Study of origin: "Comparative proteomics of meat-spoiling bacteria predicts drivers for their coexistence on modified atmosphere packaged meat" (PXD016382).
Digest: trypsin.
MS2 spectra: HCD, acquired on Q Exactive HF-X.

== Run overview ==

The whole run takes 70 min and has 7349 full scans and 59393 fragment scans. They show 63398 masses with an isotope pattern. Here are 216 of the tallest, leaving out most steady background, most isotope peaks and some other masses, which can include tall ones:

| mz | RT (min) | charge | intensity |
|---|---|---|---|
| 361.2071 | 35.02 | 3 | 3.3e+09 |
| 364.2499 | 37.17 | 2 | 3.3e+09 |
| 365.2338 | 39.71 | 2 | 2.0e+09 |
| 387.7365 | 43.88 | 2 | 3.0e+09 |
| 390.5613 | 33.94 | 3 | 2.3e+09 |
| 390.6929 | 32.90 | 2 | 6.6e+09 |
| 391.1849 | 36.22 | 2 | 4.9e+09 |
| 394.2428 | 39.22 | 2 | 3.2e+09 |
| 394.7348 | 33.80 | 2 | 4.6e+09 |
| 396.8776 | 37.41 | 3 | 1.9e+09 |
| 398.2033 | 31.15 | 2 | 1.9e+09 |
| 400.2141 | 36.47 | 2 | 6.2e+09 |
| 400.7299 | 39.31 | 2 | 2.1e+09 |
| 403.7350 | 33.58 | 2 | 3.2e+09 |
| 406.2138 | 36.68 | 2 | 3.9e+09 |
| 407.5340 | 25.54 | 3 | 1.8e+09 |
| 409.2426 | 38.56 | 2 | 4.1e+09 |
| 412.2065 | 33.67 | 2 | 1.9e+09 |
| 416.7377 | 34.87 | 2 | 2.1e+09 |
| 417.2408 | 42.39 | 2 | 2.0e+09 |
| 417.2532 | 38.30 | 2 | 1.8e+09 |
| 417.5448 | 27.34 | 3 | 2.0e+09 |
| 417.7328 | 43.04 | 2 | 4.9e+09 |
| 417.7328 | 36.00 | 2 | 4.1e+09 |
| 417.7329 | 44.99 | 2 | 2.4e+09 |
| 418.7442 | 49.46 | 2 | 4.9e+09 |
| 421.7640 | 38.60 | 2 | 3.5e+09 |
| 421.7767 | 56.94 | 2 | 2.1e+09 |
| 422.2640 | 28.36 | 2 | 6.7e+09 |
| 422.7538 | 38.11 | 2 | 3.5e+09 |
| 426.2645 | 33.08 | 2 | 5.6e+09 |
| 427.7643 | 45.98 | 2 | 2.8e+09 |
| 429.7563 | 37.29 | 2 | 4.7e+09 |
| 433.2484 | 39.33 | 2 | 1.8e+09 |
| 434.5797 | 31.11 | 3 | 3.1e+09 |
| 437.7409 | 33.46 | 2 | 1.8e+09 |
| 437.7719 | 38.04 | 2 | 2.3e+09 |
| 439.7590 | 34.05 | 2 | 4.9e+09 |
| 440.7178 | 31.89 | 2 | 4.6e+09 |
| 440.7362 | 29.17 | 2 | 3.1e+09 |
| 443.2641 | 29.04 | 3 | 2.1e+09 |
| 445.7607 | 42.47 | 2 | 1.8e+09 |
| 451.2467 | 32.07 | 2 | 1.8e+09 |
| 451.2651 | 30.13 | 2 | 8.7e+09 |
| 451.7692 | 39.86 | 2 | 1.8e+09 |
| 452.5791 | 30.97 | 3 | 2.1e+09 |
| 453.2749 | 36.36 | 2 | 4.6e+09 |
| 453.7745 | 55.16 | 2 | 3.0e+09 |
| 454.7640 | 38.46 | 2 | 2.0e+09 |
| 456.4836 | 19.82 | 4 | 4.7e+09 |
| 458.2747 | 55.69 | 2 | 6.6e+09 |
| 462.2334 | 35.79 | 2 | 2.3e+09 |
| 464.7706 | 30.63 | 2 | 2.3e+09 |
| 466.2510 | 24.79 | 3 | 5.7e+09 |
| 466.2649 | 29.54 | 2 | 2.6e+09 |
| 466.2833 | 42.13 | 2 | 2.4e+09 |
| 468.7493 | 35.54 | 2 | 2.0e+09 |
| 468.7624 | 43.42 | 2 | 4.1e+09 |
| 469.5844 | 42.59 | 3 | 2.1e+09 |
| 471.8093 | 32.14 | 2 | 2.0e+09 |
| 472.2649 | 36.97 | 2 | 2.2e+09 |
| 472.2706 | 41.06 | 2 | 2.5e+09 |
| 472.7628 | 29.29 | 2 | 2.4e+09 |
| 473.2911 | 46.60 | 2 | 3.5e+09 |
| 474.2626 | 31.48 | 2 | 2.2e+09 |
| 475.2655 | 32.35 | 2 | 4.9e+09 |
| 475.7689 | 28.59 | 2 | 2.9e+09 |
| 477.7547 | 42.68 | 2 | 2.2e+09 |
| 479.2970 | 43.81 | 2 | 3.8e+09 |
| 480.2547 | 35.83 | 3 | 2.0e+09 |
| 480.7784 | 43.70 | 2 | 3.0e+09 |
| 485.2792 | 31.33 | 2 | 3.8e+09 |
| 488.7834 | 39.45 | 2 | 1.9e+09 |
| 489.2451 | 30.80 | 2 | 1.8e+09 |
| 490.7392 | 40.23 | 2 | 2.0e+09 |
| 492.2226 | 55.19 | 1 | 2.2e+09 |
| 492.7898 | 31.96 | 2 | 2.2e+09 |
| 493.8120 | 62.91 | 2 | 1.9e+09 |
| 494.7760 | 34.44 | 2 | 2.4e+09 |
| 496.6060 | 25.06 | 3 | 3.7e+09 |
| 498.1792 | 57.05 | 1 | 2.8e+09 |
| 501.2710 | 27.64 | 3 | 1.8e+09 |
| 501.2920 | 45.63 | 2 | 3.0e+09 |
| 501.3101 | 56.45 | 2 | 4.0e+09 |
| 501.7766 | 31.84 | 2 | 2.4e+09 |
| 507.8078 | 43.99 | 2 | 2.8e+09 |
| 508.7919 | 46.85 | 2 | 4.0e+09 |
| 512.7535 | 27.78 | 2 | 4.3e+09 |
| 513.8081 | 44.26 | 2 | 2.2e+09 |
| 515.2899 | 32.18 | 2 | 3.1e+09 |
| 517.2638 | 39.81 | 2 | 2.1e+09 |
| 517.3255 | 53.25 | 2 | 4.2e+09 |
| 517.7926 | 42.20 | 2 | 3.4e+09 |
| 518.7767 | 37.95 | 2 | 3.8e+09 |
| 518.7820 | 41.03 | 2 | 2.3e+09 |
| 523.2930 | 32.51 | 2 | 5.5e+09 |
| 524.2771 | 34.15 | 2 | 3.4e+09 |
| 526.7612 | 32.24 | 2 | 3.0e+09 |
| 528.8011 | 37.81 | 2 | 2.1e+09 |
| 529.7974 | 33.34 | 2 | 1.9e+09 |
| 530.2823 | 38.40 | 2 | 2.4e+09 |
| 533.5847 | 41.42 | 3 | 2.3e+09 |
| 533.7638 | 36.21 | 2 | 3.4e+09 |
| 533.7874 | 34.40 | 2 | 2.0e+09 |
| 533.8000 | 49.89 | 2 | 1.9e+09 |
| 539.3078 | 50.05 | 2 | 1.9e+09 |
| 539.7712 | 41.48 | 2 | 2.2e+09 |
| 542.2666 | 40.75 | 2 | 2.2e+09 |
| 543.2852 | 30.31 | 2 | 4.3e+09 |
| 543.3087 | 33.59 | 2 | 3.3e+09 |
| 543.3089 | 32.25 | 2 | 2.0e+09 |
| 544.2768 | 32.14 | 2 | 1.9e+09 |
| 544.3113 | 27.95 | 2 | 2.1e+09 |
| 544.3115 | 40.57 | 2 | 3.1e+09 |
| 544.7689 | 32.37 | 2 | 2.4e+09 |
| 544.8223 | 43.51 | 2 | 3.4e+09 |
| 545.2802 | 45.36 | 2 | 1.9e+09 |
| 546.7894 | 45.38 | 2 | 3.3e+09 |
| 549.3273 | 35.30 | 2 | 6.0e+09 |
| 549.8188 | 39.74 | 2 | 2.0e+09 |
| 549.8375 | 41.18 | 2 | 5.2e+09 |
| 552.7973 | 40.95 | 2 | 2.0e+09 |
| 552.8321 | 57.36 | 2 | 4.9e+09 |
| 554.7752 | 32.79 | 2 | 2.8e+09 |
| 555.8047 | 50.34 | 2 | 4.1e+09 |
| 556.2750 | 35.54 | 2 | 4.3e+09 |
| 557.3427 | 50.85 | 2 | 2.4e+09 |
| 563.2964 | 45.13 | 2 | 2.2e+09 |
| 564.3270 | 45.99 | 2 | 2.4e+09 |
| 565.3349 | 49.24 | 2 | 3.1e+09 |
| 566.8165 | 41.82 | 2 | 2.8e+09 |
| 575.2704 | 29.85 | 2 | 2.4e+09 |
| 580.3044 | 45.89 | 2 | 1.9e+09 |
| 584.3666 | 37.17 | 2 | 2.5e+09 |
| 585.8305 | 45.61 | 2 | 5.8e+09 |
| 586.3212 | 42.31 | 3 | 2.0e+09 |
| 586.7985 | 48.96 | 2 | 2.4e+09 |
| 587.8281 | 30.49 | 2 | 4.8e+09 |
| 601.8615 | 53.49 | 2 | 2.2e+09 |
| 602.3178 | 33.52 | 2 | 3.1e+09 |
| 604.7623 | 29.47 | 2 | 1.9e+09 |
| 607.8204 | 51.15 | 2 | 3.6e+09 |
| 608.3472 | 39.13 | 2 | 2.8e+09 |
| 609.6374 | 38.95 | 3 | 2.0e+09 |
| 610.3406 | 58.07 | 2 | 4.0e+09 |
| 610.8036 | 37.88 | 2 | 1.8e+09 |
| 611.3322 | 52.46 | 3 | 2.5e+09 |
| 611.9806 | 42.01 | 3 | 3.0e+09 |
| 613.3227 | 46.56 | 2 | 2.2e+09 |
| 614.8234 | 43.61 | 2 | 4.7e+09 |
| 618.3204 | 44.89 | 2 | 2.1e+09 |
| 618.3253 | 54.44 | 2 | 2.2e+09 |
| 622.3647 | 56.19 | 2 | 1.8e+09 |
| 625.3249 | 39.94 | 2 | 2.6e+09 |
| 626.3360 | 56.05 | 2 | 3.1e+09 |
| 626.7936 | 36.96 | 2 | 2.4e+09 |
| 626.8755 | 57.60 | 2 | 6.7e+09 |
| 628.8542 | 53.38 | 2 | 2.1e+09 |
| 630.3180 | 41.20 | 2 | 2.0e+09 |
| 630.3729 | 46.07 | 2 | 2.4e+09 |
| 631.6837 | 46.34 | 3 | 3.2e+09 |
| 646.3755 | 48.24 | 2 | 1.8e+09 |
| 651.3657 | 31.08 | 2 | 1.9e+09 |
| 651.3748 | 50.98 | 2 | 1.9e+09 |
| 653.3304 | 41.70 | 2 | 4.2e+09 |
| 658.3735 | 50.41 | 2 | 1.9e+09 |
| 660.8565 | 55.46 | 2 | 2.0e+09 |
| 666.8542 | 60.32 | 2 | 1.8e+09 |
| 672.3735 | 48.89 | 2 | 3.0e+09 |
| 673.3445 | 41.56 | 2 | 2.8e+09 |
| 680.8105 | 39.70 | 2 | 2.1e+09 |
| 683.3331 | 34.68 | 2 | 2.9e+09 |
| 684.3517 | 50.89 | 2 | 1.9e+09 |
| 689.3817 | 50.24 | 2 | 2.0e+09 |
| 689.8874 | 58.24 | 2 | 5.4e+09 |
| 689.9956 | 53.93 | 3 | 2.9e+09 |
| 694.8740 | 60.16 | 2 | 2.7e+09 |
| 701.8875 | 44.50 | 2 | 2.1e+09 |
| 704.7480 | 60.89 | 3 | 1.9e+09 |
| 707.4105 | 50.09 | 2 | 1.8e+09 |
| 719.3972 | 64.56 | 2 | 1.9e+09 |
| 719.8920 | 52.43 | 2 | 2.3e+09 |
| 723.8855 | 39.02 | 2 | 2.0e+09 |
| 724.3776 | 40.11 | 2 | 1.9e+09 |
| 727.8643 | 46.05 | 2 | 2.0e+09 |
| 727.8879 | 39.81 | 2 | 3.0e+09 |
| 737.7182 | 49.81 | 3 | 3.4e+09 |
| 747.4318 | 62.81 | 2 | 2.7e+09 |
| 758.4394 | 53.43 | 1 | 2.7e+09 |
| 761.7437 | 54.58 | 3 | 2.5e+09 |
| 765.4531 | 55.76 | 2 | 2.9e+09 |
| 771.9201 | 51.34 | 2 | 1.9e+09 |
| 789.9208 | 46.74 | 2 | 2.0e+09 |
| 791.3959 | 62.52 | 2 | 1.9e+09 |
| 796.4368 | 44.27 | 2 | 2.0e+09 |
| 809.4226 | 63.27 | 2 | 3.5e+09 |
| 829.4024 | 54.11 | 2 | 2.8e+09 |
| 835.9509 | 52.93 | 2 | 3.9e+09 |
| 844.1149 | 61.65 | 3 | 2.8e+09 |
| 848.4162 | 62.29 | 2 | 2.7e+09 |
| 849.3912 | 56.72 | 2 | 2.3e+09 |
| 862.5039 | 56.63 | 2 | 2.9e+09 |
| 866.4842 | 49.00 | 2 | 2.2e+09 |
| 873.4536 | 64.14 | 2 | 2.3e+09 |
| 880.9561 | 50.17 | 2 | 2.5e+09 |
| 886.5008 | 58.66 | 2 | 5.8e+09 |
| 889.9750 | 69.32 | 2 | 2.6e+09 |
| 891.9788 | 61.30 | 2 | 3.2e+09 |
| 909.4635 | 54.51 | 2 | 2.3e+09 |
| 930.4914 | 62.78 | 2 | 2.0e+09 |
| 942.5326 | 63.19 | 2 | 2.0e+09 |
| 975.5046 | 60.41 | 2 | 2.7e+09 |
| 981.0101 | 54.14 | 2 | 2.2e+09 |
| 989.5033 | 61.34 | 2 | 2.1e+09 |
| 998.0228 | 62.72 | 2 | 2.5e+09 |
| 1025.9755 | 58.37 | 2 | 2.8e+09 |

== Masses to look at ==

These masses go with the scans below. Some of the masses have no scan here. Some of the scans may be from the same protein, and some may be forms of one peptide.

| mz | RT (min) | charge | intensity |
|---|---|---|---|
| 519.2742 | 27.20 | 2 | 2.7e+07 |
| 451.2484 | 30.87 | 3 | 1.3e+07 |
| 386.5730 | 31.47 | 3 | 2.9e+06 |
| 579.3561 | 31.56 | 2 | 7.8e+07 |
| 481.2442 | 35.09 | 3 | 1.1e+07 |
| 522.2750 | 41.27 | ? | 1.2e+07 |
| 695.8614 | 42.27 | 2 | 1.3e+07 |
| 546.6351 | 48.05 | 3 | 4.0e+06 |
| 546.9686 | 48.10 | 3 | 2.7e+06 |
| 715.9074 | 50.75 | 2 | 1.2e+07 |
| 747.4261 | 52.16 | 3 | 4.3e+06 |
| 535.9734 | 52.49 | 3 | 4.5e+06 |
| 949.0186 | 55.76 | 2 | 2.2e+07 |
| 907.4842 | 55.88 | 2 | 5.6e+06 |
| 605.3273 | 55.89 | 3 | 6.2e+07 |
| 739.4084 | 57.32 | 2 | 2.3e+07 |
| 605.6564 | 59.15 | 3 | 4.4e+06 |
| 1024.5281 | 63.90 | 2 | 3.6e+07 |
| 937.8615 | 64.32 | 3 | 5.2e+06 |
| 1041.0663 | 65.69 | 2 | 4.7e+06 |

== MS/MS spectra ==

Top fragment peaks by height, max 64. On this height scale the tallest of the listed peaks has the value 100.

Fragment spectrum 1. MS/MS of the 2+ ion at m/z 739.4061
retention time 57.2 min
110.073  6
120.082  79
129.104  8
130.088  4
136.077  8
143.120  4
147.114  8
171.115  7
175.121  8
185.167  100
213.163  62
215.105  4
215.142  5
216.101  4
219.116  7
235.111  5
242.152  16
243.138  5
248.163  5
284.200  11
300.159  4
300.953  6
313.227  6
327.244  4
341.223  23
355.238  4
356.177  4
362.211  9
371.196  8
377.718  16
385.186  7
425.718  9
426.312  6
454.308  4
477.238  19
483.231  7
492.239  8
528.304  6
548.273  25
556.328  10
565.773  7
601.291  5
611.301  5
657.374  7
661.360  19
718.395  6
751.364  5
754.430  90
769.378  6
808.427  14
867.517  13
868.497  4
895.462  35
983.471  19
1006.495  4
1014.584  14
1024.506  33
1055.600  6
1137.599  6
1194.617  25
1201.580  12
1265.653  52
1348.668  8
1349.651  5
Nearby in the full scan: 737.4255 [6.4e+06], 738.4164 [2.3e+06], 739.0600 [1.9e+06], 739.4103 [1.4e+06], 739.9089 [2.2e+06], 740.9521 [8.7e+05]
Sequence: VIAGLESFLADNTK (confident)
Protein: Hydrolase (KIJ12_08305, A0A9Q3SWN5)
Interpreted peaks:
y1 147.114
y2 248.163
y3 362.211
y4 477.238
y5 548.273
y6 661.360
y7 808.427
y8 895.462
y9 1024.506
y10 1137.599
y11 1194.617
y12 1265.653
b2 213.163
b3 284.200
b4 341.223
b5 454.308
y1-H2O 129.104
y1-NH3 130.088
y9-H2O 1006.495
a2 185.167
a4 313.227
a5 426.312
internal GL-CO 143.120
internal GL 171.115
internal LE-CO 215.142
internal NT 216.101
internal SF 235.111
internal IAG 242.152
internal LE 243.138
internal GLE 300.159
internal IAGL 355.238
internal AGLE 371.196
imm F 120.082
Probably mixed in: HFAPSAGTVDFAFLPTGGPGIR (3+, m/z 739.06): y1 175.121, b3 356.177, y6 556.328, b6 611.301, y7 657.374, y8 754.430, b8 769.378, y9 867.517, b10 983.471, y10 1014.584, b12 1201.580

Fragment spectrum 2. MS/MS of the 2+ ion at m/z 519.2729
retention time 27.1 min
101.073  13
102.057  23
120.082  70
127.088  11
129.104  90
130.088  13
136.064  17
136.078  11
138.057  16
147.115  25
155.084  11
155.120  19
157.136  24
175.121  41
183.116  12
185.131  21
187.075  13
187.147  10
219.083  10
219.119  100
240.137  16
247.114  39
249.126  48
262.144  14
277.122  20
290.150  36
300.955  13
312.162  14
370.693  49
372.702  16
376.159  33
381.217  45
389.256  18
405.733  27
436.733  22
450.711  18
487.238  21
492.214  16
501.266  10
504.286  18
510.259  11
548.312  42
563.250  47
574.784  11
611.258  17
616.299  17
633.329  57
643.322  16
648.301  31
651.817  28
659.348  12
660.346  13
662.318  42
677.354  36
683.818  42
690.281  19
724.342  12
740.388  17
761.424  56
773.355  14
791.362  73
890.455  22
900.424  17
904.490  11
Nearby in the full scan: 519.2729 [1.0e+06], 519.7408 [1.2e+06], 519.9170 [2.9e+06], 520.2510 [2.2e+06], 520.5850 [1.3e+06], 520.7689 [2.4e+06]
Sequence: FEKEDTLR (confident)
Protein: Hydrolase (KIJ12_08305, A0A9Q3SWN5)
Interpreted peaks:
y1 175.121
y3 389.256
y4 504.286
y5 633.329
y6 761.424
y6++ 381.217
b2 277.122
y5-NH3 616.299
y6-NH3++ 372.702
y7-H2O++ 436.733
a2 249.126
imm E 102.057
imm F 120.082
Probably mixed in: M(+15.99)VEVASDDR (2+, m/z 519.24): b2 247.114, y2 290.150, b3 376.159, y4 492.214, y5 563.250, y6 662.318, y7 791.362

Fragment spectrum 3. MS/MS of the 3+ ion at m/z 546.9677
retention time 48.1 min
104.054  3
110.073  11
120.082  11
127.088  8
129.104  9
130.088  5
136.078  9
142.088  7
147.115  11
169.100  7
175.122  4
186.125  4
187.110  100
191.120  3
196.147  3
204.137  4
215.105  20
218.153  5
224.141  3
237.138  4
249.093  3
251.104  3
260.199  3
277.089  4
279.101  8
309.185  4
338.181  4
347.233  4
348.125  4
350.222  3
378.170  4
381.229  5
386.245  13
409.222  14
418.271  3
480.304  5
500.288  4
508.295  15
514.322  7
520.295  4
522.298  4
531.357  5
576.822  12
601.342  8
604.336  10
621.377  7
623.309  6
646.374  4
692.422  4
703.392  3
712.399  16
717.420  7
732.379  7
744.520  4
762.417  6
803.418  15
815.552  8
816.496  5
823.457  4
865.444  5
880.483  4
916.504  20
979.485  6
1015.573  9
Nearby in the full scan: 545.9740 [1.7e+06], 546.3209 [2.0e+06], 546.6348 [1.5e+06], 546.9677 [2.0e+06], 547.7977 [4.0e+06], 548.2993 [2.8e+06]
Sequence: DVASLHVIAMTNPAAK as its M+1 isotope (confident)
Protein: Nucleoside-diphosphate-sugar epimerase (C122C_1118, A0ABM9UZK0)
Interpreted peaks:
y1 147.115
y2 218.153
y4 386.245
y5 500.288
y6 601.342
y7 732.379
y8 803.418
y9 916.504
y10 1015.573
y10++ 508.295
y11++ 576.822
y14++ 712.399
b2 215.105
y1-H2O 129.104
y1-NH3 130.088
y14-H2O++ 703.392
a2 187.110
internal PA 169.100
internal HV 237.138
internal LHV 350.222
internal ASLH 409.222
imm M 104.054
imm H 110.073

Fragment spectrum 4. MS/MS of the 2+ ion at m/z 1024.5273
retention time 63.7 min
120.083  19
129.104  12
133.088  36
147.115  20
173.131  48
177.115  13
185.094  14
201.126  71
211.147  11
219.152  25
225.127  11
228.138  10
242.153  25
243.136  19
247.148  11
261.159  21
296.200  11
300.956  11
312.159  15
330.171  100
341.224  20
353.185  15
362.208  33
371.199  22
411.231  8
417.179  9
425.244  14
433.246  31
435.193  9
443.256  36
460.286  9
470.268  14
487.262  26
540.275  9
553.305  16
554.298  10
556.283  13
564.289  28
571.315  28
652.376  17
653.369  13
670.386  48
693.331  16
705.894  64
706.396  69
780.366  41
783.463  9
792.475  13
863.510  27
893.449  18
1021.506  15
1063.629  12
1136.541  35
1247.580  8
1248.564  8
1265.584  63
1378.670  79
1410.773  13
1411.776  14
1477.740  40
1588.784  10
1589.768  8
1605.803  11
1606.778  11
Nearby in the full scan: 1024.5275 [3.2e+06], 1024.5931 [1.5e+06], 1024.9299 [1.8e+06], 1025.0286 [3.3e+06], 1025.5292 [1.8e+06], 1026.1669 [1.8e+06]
Sequence: SLELQVIEDQLSEMATNK (confident)
Protein: Hydrolase (KIJ12_08305, A0A9Q3SWN5)
Interpreted peaks:
y1 147.115
y2 261.159
y3 362.208
y4 433.246
y5 564.289
y6 693.331
y7 780.366
y8 893.449
y9 1021.506
y10 1136.541
y11 1265.584
y12 1378.670
y13 1477.740
y14 1605.803
b2 201.126
b3 330.171
b4 443.256
b5 571.315
b6 670.386
y1-H2O 129.104
y11-H2O 1247.580
y11-NH3 1248.564
y14-NH3 1588.784
b3-H2O 312.159
b4-H2O 425.244
b5-H2O 553.305
b6-H2O 652.376
a2 173.131
internal LE-H2O 225.127
internal QV 228.138
internal LQ 242.153
internal LE 243.136
internal LQV 341.224
internal ELQ-H2O 353.185
internal ELQ 371.199
internal ELQV 470.268

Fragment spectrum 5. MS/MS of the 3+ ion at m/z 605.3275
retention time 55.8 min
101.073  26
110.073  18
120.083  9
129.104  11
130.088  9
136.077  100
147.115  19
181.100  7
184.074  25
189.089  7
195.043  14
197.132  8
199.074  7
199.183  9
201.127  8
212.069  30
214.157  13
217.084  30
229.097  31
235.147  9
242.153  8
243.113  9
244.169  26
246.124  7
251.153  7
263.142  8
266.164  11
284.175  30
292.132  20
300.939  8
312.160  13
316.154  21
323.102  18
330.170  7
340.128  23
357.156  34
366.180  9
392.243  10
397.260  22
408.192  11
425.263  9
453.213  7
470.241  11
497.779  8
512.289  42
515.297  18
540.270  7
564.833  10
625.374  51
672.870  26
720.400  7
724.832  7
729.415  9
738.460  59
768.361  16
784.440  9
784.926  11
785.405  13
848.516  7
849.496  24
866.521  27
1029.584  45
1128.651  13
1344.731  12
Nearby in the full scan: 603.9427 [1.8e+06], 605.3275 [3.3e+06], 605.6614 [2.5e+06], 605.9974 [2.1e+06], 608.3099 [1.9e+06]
Sequence: NNQISEVYQLIDLHK (confident)
Protein: Hydrolase (KIJ12_08305, A0A9Q3SWN5)
Interpreted peaks:
y1 147.115
y2 284.175
y3 397.260
y4 512.289
y5 625.374
y6 738.460
y7 866.521
y8 1029.584
y8++ 515.297
y9 1128.651
y9++ 564.833
y11 1344.731
y11++ 672.870
y12++ 729.415
b2 229.097
b3 357.156
b4 470.241
y1-H2O 129.104
y1-NH3 130.088
y2-H2O 266.164
y7-H2O 848.516
y7-NH3 849.496
y13-H2O++ 784.440
y13-NH3++ 784.926
b2-NH3 212.069
b3-NH3 340.128
b4-NH3 453.213
b7-NH3 768.361
internal SE-CO 189.089
internal SE-H2O 199.074
internal IS 201.127
internal QI-CO 214.157
internal SE 217.084
internal VY-CO 235.147
internal QI 242.153
internal NQ 243.113
internal LH 251.153
internal VY 263.142
internal YQ 292.132
internal ISE-H2O 312.160
internal SEV 316.154
internal ISE 330.170
internal DLH 366.180
imm Q 101.073
imm H 110.073
imm Y 136.077

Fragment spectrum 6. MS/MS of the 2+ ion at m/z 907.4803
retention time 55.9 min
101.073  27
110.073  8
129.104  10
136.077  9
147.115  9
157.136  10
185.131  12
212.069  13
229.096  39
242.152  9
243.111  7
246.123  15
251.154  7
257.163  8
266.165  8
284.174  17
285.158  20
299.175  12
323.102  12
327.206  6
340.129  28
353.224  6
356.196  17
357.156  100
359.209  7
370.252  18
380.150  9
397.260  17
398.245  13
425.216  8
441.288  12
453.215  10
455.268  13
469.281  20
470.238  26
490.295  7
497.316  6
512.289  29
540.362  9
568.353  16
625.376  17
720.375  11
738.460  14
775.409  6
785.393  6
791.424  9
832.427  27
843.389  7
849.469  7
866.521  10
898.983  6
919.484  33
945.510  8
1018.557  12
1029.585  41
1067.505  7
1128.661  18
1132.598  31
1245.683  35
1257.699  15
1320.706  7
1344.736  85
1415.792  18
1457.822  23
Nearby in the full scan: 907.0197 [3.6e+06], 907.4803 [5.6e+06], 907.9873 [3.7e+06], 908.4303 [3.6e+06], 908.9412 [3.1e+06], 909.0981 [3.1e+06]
The same neutral mass as scan 5, in a different charge state and at about the same time. The peaks in common include scan 5's y3, y4, y5, y6, y7, y8, y9 and y11.
Sequence: NNQISEVYQLIDLHK (fairly confident)
Protein: Hydrolase (KIJ12_08305, A0A9Q3SWN5)
Interpreted peaks:
y1 147.115
y2 284.174
y3 397.260
y4 512.289
y5 625.376
y6 738.460
y7 866.521
y8 1029.585
y9 1128.661
y10 1257.699
y11 1344.736
y12 1457.822
b2 229.096
b3 357.156
b4 470.238
b7 785.393
y1-H2O 129.104
y2-H2O 266.165
b2-NH3 212.069
b3-NH3 340.129
b4-NH3 453.215
prec-NH3++ 898.983
internal NQ 243.111
internal LH 251.154
internal NQI 356.196
imm Q 101.073
imm H 110.073
imm Y 136.077
Probably mixed in: LAGGVAVINVGAATETELK (2+, m/z 907.02): b2 185.131, b3 242.152, b4 299.175, b5 398.245, b6 469.281, y4 490.295, b7 568.353, y7 791.424, y9 919.484, y10 1018.557, y11 1132.598, y12 1245.683, y14 1415.792

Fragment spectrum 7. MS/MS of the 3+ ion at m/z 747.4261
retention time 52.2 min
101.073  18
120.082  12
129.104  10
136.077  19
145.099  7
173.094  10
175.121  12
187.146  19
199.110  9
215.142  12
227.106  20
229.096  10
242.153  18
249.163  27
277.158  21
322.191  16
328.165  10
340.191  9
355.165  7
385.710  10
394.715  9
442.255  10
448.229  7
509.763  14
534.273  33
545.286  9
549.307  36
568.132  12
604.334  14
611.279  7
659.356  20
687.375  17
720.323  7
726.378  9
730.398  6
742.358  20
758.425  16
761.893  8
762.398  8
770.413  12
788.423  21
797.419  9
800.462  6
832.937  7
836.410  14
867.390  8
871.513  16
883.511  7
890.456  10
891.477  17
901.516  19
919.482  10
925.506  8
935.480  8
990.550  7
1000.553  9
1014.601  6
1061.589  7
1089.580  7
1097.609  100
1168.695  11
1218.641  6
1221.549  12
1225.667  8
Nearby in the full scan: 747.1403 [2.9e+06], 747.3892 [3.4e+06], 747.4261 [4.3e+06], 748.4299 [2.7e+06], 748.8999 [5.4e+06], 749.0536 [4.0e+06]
Sequence: TIKDTQTILQPELVNQLER as its M+1 isotope (confident)
Protein: Hydrolase (KIJ12_08305, A0A9Q3SWN5)
Interpreted peaks:
y1 175.121
y5 659.356
y6 758.425
y7 871.513
y8 1000.553
y9 1097.609
y9++ 549.307
y10 1225.667
b2 215.142
b6 687.375
b7 788.423
b7++ 394.715
b8 901.516
b9 1014.601
y10-H2O++ 604.334
b7-H2O 770.413
b7-H2O++ 385.710
b8-H2O++ 442.255
a2 187.146
internal PE-CO 199.110
internal PE 227.106
internal LQ 242.153
internal PEL 340.191
internal QPE 355.165
imm Q 101.073

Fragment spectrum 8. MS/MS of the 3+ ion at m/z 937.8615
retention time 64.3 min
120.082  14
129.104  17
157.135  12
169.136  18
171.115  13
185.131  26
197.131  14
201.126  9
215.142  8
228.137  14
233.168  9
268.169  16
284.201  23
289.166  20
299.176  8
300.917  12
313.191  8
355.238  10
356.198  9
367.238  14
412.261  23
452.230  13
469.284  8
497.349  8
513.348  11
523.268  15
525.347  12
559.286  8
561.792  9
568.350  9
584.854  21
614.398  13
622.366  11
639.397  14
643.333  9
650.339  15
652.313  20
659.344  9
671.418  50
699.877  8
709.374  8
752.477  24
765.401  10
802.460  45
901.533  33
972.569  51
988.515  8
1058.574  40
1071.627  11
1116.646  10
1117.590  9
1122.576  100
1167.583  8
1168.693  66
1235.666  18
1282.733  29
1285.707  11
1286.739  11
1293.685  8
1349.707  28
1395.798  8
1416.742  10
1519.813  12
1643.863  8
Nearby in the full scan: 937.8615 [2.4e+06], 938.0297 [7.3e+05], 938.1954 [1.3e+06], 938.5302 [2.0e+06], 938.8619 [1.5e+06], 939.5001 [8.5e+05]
Sequence: FIKDEGQGLELSVINPVAVMGPVLSAK (fairly confident)
Protein: Nucleoside-diphosphate-sugar epimerase (C122C_1118, A0ABM9UZK0)
Interpreted peaks:
y6 614.398
y7 671.418
y8 802.460
y9 901.533
y10 972.569
y11 1071.627
y12 1168.693
y12++ 584.854
y13 1282.733
y14 1395.798
b9 988.515
b10++ 559.286
b12++ 659.344
b13 1416.742
b14++ 765.401
b15 1643.863
y1-H2O 129.104
y2-NH3 201.126
b12-H2O++ 650.339
b13-H2O++ 699.877
a2 233.168
internal PVA 268.169
internal QGL 299.176
internal GQGL 356.198
internal PVAV 367.238
imm F 120.082
Probably mixed in: AIVAGLNLPM(+15.99)LIEAYGGR (2+, m/z 937.53): b2 185.131, b3 284.201, y3 289.166, b4 355.238, b5 412.261, y4 452.230, y5 523.268, b6 525.347, y6 652.313, b8 752.477, y10 1122.576, y11 1235.666, y12 1349.707, y14 1519.813

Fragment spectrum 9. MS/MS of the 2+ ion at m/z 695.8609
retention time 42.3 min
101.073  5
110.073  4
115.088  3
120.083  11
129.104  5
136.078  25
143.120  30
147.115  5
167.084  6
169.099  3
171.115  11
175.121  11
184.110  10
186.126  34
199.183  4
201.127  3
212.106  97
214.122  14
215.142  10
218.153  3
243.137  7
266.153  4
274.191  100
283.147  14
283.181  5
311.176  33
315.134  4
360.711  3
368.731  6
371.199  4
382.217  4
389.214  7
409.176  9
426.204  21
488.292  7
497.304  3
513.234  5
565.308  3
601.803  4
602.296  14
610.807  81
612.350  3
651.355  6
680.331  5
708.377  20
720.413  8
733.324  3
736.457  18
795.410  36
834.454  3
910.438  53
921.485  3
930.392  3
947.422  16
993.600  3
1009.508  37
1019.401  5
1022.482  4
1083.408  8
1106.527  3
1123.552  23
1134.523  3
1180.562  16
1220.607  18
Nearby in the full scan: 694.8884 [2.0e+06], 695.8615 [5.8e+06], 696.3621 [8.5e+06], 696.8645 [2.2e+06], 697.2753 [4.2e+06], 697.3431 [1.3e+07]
Sequence: AVPNVDSGYVDVR (confident)
Protein: Nucleoside-diphosphate-sugar epimerase (C122C_1118, A0ABM9UZK0)
Interpreted peaks:
y1 175.121
y2 274.191
y4 488.292
y5 651.355
y6 708.377
y7 795.410
y8 910.438
y9 1009.508
y10 1123.552
y11 1220.607
y11++ 610.807
b2 171.115
b4 382.217
y10-NH3 1106.527
y11-H2O++ 601.803
y11-NH3++ 602.296
a2 143.120
internal PN-CO 184.110
internal NV-CO 186.126
internal PN 212.106
internal NV 214.122
internal VPN 311.176
internal PNVD 426.204
internal PNVDS 513.234
imm Y 136.078

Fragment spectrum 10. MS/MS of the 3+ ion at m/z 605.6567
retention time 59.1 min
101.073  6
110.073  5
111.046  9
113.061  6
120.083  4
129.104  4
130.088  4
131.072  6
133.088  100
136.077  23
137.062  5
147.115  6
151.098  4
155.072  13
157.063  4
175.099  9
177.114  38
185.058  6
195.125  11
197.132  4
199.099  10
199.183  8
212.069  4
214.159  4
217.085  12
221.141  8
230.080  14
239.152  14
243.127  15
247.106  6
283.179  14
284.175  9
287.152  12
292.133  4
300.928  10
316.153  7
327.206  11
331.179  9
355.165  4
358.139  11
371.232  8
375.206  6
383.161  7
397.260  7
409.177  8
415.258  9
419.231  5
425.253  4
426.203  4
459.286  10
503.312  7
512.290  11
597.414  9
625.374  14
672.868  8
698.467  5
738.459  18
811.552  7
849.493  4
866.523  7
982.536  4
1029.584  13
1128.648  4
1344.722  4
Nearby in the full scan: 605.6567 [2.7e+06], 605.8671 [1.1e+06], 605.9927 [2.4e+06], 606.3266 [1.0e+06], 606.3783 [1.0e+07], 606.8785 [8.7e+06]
Relative to scan 5, this peptide measures about 0.99 Da heavier. The peaks in common include that scan's y4, y5, y6, y7, y8, y9, y11 and y11++. Moved by the same mass: that scan's b2 to 230.080, b3 to 358.139.
Sequence: NN(+0.98)QISEVYQLIDLHK (tentative); or N(+0.98)NQISEVYQLIDLHK (tentative)
The fragments leave the site open.
Protein: Hydrolase (KIJ12_08305, A0A9Q3SWN5)
Interpreted peaks (first sequence):
y1 147.115
y2 284.175
y3 397.260
y4 512.290
y5 625.374
y6 738.459
y7 866.523
y8 1029.584
y9 1128.648
y11 1344.722
y11++ 672.868
b2 230.080
b3 358.139
y1-H2O 129.104
y1-NH3 130.088
y7-NH3 849.493
y7-NH3++ 425.253
b2-H2O 212.069
internal SEV 316.153
imm Q 101.073
imm H 110.073
imm Y 136.077

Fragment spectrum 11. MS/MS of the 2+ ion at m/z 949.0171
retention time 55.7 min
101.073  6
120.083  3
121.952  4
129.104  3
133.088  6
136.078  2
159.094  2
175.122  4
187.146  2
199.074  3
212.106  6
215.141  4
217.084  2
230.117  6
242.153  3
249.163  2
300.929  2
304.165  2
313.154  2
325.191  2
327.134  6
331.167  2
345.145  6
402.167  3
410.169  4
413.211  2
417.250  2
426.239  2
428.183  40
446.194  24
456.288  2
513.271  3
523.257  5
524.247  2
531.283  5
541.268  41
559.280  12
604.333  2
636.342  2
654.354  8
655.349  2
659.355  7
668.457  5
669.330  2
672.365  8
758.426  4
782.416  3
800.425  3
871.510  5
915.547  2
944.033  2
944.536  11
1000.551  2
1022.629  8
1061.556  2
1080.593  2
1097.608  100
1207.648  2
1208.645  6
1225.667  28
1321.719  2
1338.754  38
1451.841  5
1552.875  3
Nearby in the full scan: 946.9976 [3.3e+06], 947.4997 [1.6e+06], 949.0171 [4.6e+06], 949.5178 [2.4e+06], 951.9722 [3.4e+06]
Sequence: DTQTILQPELVNQLER (confident)
Protein: Hydrolase (KIJ12_08305, A0A9Q3SWN5)
Interpreted peaks:
y1 175.122
y2 304.165
y3 417.250
y5 659.355
y6 758.426
y7 871.510
y8 1000.551
y9 1097.608
y10 1225.667
y11 1338.754
y12 1451.841
y13 1552.875
b2 217.084
b3 345.145
b4 446.194
b5 559.280
b6 672.365
b7 800.425
y10-H2O 1207.648
y10-NH3 1208.645
y10-H2O++ 604.333
y11-NH3 1321.719
b2-H2O 199.074
b3-H2O 327.134
b4-H2O 428.183
b5-H2O 541.268
b6-H2O 654.354
b7-H2O 782.416
a5 531.283
internal TI-CO 187.146
internal TQ-H2O 212.106
internal TI 215.141
internal TQ 230.117
internal LQ 242.153
internal TQT-H2O 313.154
internal TQT 331.167
internal QTIL 456.288
imm Q 101.073

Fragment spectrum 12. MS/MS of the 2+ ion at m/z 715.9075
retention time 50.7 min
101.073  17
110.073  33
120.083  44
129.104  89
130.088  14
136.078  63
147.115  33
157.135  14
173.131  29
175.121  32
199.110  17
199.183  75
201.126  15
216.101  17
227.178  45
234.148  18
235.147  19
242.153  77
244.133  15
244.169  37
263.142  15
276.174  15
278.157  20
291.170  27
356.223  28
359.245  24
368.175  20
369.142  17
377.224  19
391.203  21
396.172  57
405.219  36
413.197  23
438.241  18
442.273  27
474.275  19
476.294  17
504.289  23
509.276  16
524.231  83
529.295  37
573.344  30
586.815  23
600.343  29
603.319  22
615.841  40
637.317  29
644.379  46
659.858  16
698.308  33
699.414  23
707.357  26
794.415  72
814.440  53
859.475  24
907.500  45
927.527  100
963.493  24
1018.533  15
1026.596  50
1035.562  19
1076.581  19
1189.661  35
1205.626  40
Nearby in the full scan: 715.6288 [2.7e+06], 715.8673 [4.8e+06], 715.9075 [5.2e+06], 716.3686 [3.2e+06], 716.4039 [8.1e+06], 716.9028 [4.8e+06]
Sequence: GAIYVIDVASPTPK (confident)
Protein: Nucleoside-diphosphate-sugar epimerase (C122C_1118, A0ABM9UZK0)
Interpreted peaks:
y1 147.115
y2 244.169
y4 442.273
y6 600.343
y7 699.414
y8 814.440
y9 927.527
y10 1026.596
y11 1189.661
b3 242.153
b4 405.219
b5 504.289
y1-H2O 129.104
y1-NH3 130.088
y11-NH3++ 586.815
a2 101.073
a4 377.224
a5 476.294
imm Y 136.078
Probably mixed in: LIELADKLEEMK (2+, m/z 716.40): b2 227.178, y2 278.157, b3 356.223, y8 963.493, y9 1076.581, y10 1205.626

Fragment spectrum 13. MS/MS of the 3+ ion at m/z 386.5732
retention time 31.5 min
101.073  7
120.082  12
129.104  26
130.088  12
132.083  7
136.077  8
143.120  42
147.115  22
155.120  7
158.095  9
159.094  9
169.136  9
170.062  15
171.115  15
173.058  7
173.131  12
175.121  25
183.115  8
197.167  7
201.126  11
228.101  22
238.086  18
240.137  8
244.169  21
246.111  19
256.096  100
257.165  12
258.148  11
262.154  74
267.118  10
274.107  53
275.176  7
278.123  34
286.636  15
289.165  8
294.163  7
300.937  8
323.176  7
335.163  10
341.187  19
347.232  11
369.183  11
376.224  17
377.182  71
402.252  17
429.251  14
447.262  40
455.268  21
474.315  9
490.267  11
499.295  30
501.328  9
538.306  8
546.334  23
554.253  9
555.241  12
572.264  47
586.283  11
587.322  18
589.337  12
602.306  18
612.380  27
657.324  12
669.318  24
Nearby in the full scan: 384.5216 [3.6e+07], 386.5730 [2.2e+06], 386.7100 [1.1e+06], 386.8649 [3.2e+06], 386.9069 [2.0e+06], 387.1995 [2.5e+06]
Sequence: KQELLVATQK (confident)
Protein: Hydrolase (KIJ12_08305, A0A9Q3SWN5)
Interpreted peaks:
y1 147.115
y2 275.176
y3 376.224
y4 447.262
y5 546.334
b2 257.165
b4 499.295
b5 612.380
y1-H2O 129.104
y1-NH3 130.088
y2-NH3 258.148
y4-H2O 429.251
b2-NH3 240.137
b2-H2O++ 120.082
b3-NH3 369.183
imm Q 101.073

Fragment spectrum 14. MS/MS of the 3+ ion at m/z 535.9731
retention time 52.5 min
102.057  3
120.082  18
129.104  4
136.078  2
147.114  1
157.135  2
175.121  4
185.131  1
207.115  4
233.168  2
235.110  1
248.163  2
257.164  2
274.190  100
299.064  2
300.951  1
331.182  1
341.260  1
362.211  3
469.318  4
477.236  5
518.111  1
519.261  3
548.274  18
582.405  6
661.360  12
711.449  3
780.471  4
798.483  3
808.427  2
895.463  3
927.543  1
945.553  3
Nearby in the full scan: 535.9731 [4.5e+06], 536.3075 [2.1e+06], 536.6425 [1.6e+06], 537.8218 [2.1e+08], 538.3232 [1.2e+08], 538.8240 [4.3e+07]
Relative to scan 1, the neutral mass is about 128.10 Da heavier. Shared peaks include that scan's y1, y2, y3, y4, y5, y6, y7 and y8. Moved by the same mass: scan 1's b2 to 341.260 (b3 here), b4 to 469.318 (b5 here), b5 to 582.405 (b6 here).
Sequence: KVIAGLESFLADNTK (confident)
Protein: Hydrolase (KIJ12_08305, A0A9Q3SWN5)
Interpreted peaks:
y1 147.114
y2 248.163
y3 362.211
y4 477.236
y5 548.274
y6 661.360
y6++ 331.182
y7 808.427
y8 895.463
b3 341.260
b5 469.318
b6 582.405
b7 711.449
b8 798.483
b9 945.553
y1-H2O 129.104
b8-H2O 780.471
b9-H2O 927.543
imm E 102.057
imm F 120.082

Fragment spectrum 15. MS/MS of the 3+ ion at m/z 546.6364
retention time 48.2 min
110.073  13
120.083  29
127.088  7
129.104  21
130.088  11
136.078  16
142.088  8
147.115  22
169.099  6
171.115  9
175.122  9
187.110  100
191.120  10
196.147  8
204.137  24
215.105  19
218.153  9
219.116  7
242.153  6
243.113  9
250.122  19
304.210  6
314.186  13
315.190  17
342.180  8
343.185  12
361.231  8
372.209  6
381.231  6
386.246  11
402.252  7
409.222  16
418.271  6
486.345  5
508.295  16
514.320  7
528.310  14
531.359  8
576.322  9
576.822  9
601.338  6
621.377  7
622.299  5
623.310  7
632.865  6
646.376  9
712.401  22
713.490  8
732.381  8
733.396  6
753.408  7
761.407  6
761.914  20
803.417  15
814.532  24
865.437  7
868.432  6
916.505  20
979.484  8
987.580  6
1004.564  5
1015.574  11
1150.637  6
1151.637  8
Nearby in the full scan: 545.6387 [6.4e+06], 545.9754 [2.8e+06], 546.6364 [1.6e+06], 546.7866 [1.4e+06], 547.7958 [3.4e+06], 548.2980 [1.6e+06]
Sequence: DVASLHVIAMTNPAAK (confident)
Protein: Nucleoside-diphosphate-sugar epimerase (C122C_1118, A0ABM9UZK0)
Interpreted peaks:
y1 147.115
y2 218.153
y4 386.246
y6 601.338
y7 732.381
y8 803.417
y9 916.505
y10 1015.574
y10++ 508.295
y11++ 576.822
y14++ 712.401
b2 215.105
y1-H2O 129.104
y1-NH3 130.088
a2 187.110
internal ASLH 409.222
imm H 110.073

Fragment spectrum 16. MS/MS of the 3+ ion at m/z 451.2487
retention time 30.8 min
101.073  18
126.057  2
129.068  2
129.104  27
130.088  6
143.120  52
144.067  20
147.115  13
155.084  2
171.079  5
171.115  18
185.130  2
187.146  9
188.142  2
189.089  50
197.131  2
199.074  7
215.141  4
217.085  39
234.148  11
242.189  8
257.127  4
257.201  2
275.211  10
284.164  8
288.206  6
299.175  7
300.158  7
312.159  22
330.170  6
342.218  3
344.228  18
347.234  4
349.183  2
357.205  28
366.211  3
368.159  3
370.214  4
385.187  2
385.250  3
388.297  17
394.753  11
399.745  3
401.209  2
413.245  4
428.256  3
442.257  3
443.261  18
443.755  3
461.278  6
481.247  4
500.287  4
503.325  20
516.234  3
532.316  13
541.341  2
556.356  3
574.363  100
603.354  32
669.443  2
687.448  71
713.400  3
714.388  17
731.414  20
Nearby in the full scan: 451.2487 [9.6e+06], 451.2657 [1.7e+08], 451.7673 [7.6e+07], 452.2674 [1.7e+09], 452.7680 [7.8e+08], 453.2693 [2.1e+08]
Sequence: unassigned

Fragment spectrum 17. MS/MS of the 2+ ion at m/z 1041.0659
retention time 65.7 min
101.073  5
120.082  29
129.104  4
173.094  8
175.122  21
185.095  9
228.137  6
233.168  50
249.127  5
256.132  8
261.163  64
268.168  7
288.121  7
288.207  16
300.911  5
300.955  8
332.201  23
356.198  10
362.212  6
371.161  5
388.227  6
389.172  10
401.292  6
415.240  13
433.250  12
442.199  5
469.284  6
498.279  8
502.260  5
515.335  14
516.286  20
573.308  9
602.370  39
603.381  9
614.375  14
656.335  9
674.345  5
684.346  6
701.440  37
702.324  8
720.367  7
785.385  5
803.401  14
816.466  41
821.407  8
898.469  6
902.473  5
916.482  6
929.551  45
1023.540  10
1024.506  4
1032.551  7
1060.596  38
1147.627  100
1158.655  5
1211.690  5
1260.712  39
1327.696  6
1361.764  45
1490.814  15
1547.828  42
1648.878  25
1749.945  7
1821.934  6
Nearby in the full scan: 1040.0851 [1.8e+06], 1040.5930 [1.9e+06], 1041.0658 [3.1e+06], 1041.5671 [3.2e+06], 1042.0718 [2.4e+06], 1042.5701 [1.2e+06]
Sequence: FLATTGETLSMLDVSNILR (confident)
Protein: Nucleoside-diphosphate-sugar epimerase (C122C_1118, A0ABM9UZK0)
Interpreted peaks:
y1 175.122
y2 288.207
y3 401.292
y4 515.335
y5 602.370
y6 701.440
y7 816.466
y8 929.551
y9 1060.596
y10 1147.627
y11 1260.712
y12 1361.764
y13 1490.814
y14 1547.828
y15 1648.878
b2 261.163
b3 332.201
b4 433.250
b7 720.367
b8 821.407
y17-NH3++ 902.473
b4-H2O 415.240
b5-H2O 516.286
b6-H2O 573.308
b8-H2O 803.401
b9-H2O 916.482
a2 233.168
prec-NH3++ 1032.551
internal AT 173.094
internal NI 228.137
internal TGE 288.121
internal TTGE 389.172
imm F 120.082

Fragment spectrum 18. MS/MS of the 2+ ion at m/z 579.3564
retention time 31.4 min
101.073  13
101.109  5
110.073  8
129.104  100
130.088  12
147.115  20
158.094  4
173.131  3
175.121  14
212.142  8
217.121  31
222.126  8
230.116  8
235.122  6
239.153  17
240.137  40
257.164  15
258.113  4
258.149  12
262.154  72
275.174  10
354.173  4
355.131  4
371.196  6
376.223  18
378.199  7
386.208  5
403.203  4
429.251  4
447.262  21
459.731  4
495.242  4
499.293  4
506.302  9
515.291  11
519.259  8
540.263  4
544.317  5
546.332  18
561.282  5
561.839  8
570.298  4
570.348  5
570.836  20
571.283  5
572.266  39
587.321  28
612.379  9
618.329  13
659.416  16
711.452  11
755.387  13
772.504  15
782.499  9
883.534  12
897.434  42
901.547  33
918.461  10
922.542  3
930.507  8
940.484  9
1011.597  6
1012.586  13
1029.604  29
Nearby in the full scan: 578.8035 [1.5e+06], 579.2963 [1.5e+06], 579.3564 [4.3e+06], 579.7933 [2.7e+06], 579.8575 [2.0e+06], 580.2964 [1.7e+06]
Same neutral mass as scan 13, in a different charge state and at about the same time. Recurring here: that scan's b2, b4, b5, y1, y2, y3, y4 and y5.
Sequence: KQELLVATQK (confident)
Protein: Hydrolase (KIJ12_08305, A0A9Q3SWN5)
Interpreted peaks:
y1 147.115
y2 275.174
y3 376.223
y4 447.262
y5 546.332
y6 659.416
y7 772.504
y8 901.547
y9 1029.604
b2 257.164
b3 386.208
b4 499.293
b5 612.379
b6 711.452
b8 883.534
b9 1011.597
b9++ 506.302
y1-H2O 129.104
y1-NH3 130.088
y2-NH3 258.149
y4-H2O 429.251
y9-NH3 1012.586
b2-H2O 239.153
b2-NH3 240.137
a1 101.109
prec-H2O++ 570.348
prec-NH3++ 570.836
internal TQ 230.116
internal QE 258.113
internal QEL 371.196
imm Q 101.073

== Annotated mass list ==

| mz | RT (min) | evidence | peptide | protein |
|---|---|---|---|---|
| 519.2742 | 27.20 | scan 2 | FEKEDTLR | Hydrolase (A0A9Q3SWN5) |
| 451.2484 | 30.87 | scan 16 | unknown | - |
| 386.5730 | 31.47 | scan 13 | KQELLVATQK | Hydrolase (A0A9Q3SWN5) |
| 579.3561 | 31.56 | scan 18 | KQELLVATQK | Hydrolase (A0A9Q3SWN5) |
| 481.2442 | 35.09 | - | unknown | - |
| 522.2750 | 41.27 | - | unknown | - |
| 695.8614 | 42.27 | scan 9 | AVPNVDSGYVDVR | Nucleoside-diphosphate-sugar epimerase (A0ABM9UZK0) |
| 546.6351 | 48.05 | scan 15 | DVASLHVIAMTNPAAK | Nucleoside-diphosphate-sugar epimerase (A0ABM9UZK0) |
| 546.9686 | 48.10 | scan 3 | DVASLHVIAMTNPAAK as its M+1 isotope | Nucleoside-diphosphate-sugar epimerase (A0ABM9UZK0) |
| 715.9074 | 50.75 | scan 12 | GAIYVIDVASPTPK | Nucleoside-diphosphate-sugar epimerase (A0ABM9UZK0) |
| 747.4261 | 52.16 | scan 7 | TIKDTQTILQPELVNQLER as its M+1 isotope | Hydrolase (A0A9Q3SWN5) |
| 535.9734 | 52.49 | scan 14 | KVIAGLESFLADNTK | Hydrolase (A0A9Q3SWN5) |
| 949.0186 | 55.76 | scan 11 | DTQTILQPELVNQLER | Hydrolase (A0A9Q3SWN5) |
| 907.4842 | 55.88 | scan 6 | NNQISEVYQLIDLHK | Hydrolase (A0A9Q3SWN5) |
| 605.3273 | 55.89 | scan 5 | NNQISEVYQLIDLHK | Hydrolase (A0A9Q3SWN5) |
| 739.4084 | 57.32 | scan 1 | VIAGLESFLADNTK | Hydrolase (A0A9Q3SWN5) |
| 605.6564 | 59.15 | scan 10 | NN(+0.98)QISEVYQLIDLHK (site uncertain) | Hydrolase (A0A9Q3SWN5) |
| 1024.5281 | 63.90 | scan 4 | SLELQVIEDQLSEMATNK | Hydrolase (A0A9Q3SWN5) |
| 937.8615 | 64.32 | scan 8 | FIKDEGQGLELSVINPVAVMGPVLSAK | Nucleoside-diphosphate-sugar epimerase (A0ABM9UZK0) |
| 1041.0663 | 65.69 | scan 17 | FLATTGETLSMLDVSNILR | Nucleoside-diphosphate-sugar epimerase (A0ABM9UZK0) |

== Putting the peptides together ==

- Scans 1, 2, 4, 5, 6, 7, 10, 11, 13, 14 and 18: 8 peptides of Hydrolase (KIJ12_08305, A0A9Q3SWN5). These scans cover residues 2-20, 34-48, 162-176, 178-195, 213-222 and 241-248 of its 283 residues.
- Scans 3, 8, 9, 12, 15 and 17: 5 peptides of Nucleoside-diphosphate-sugar epimerase (C122C_1118, A0ABM9UZK0). These scans cover residues 77-90, 172-198, 216-244 and 248-266 of its 272 residues.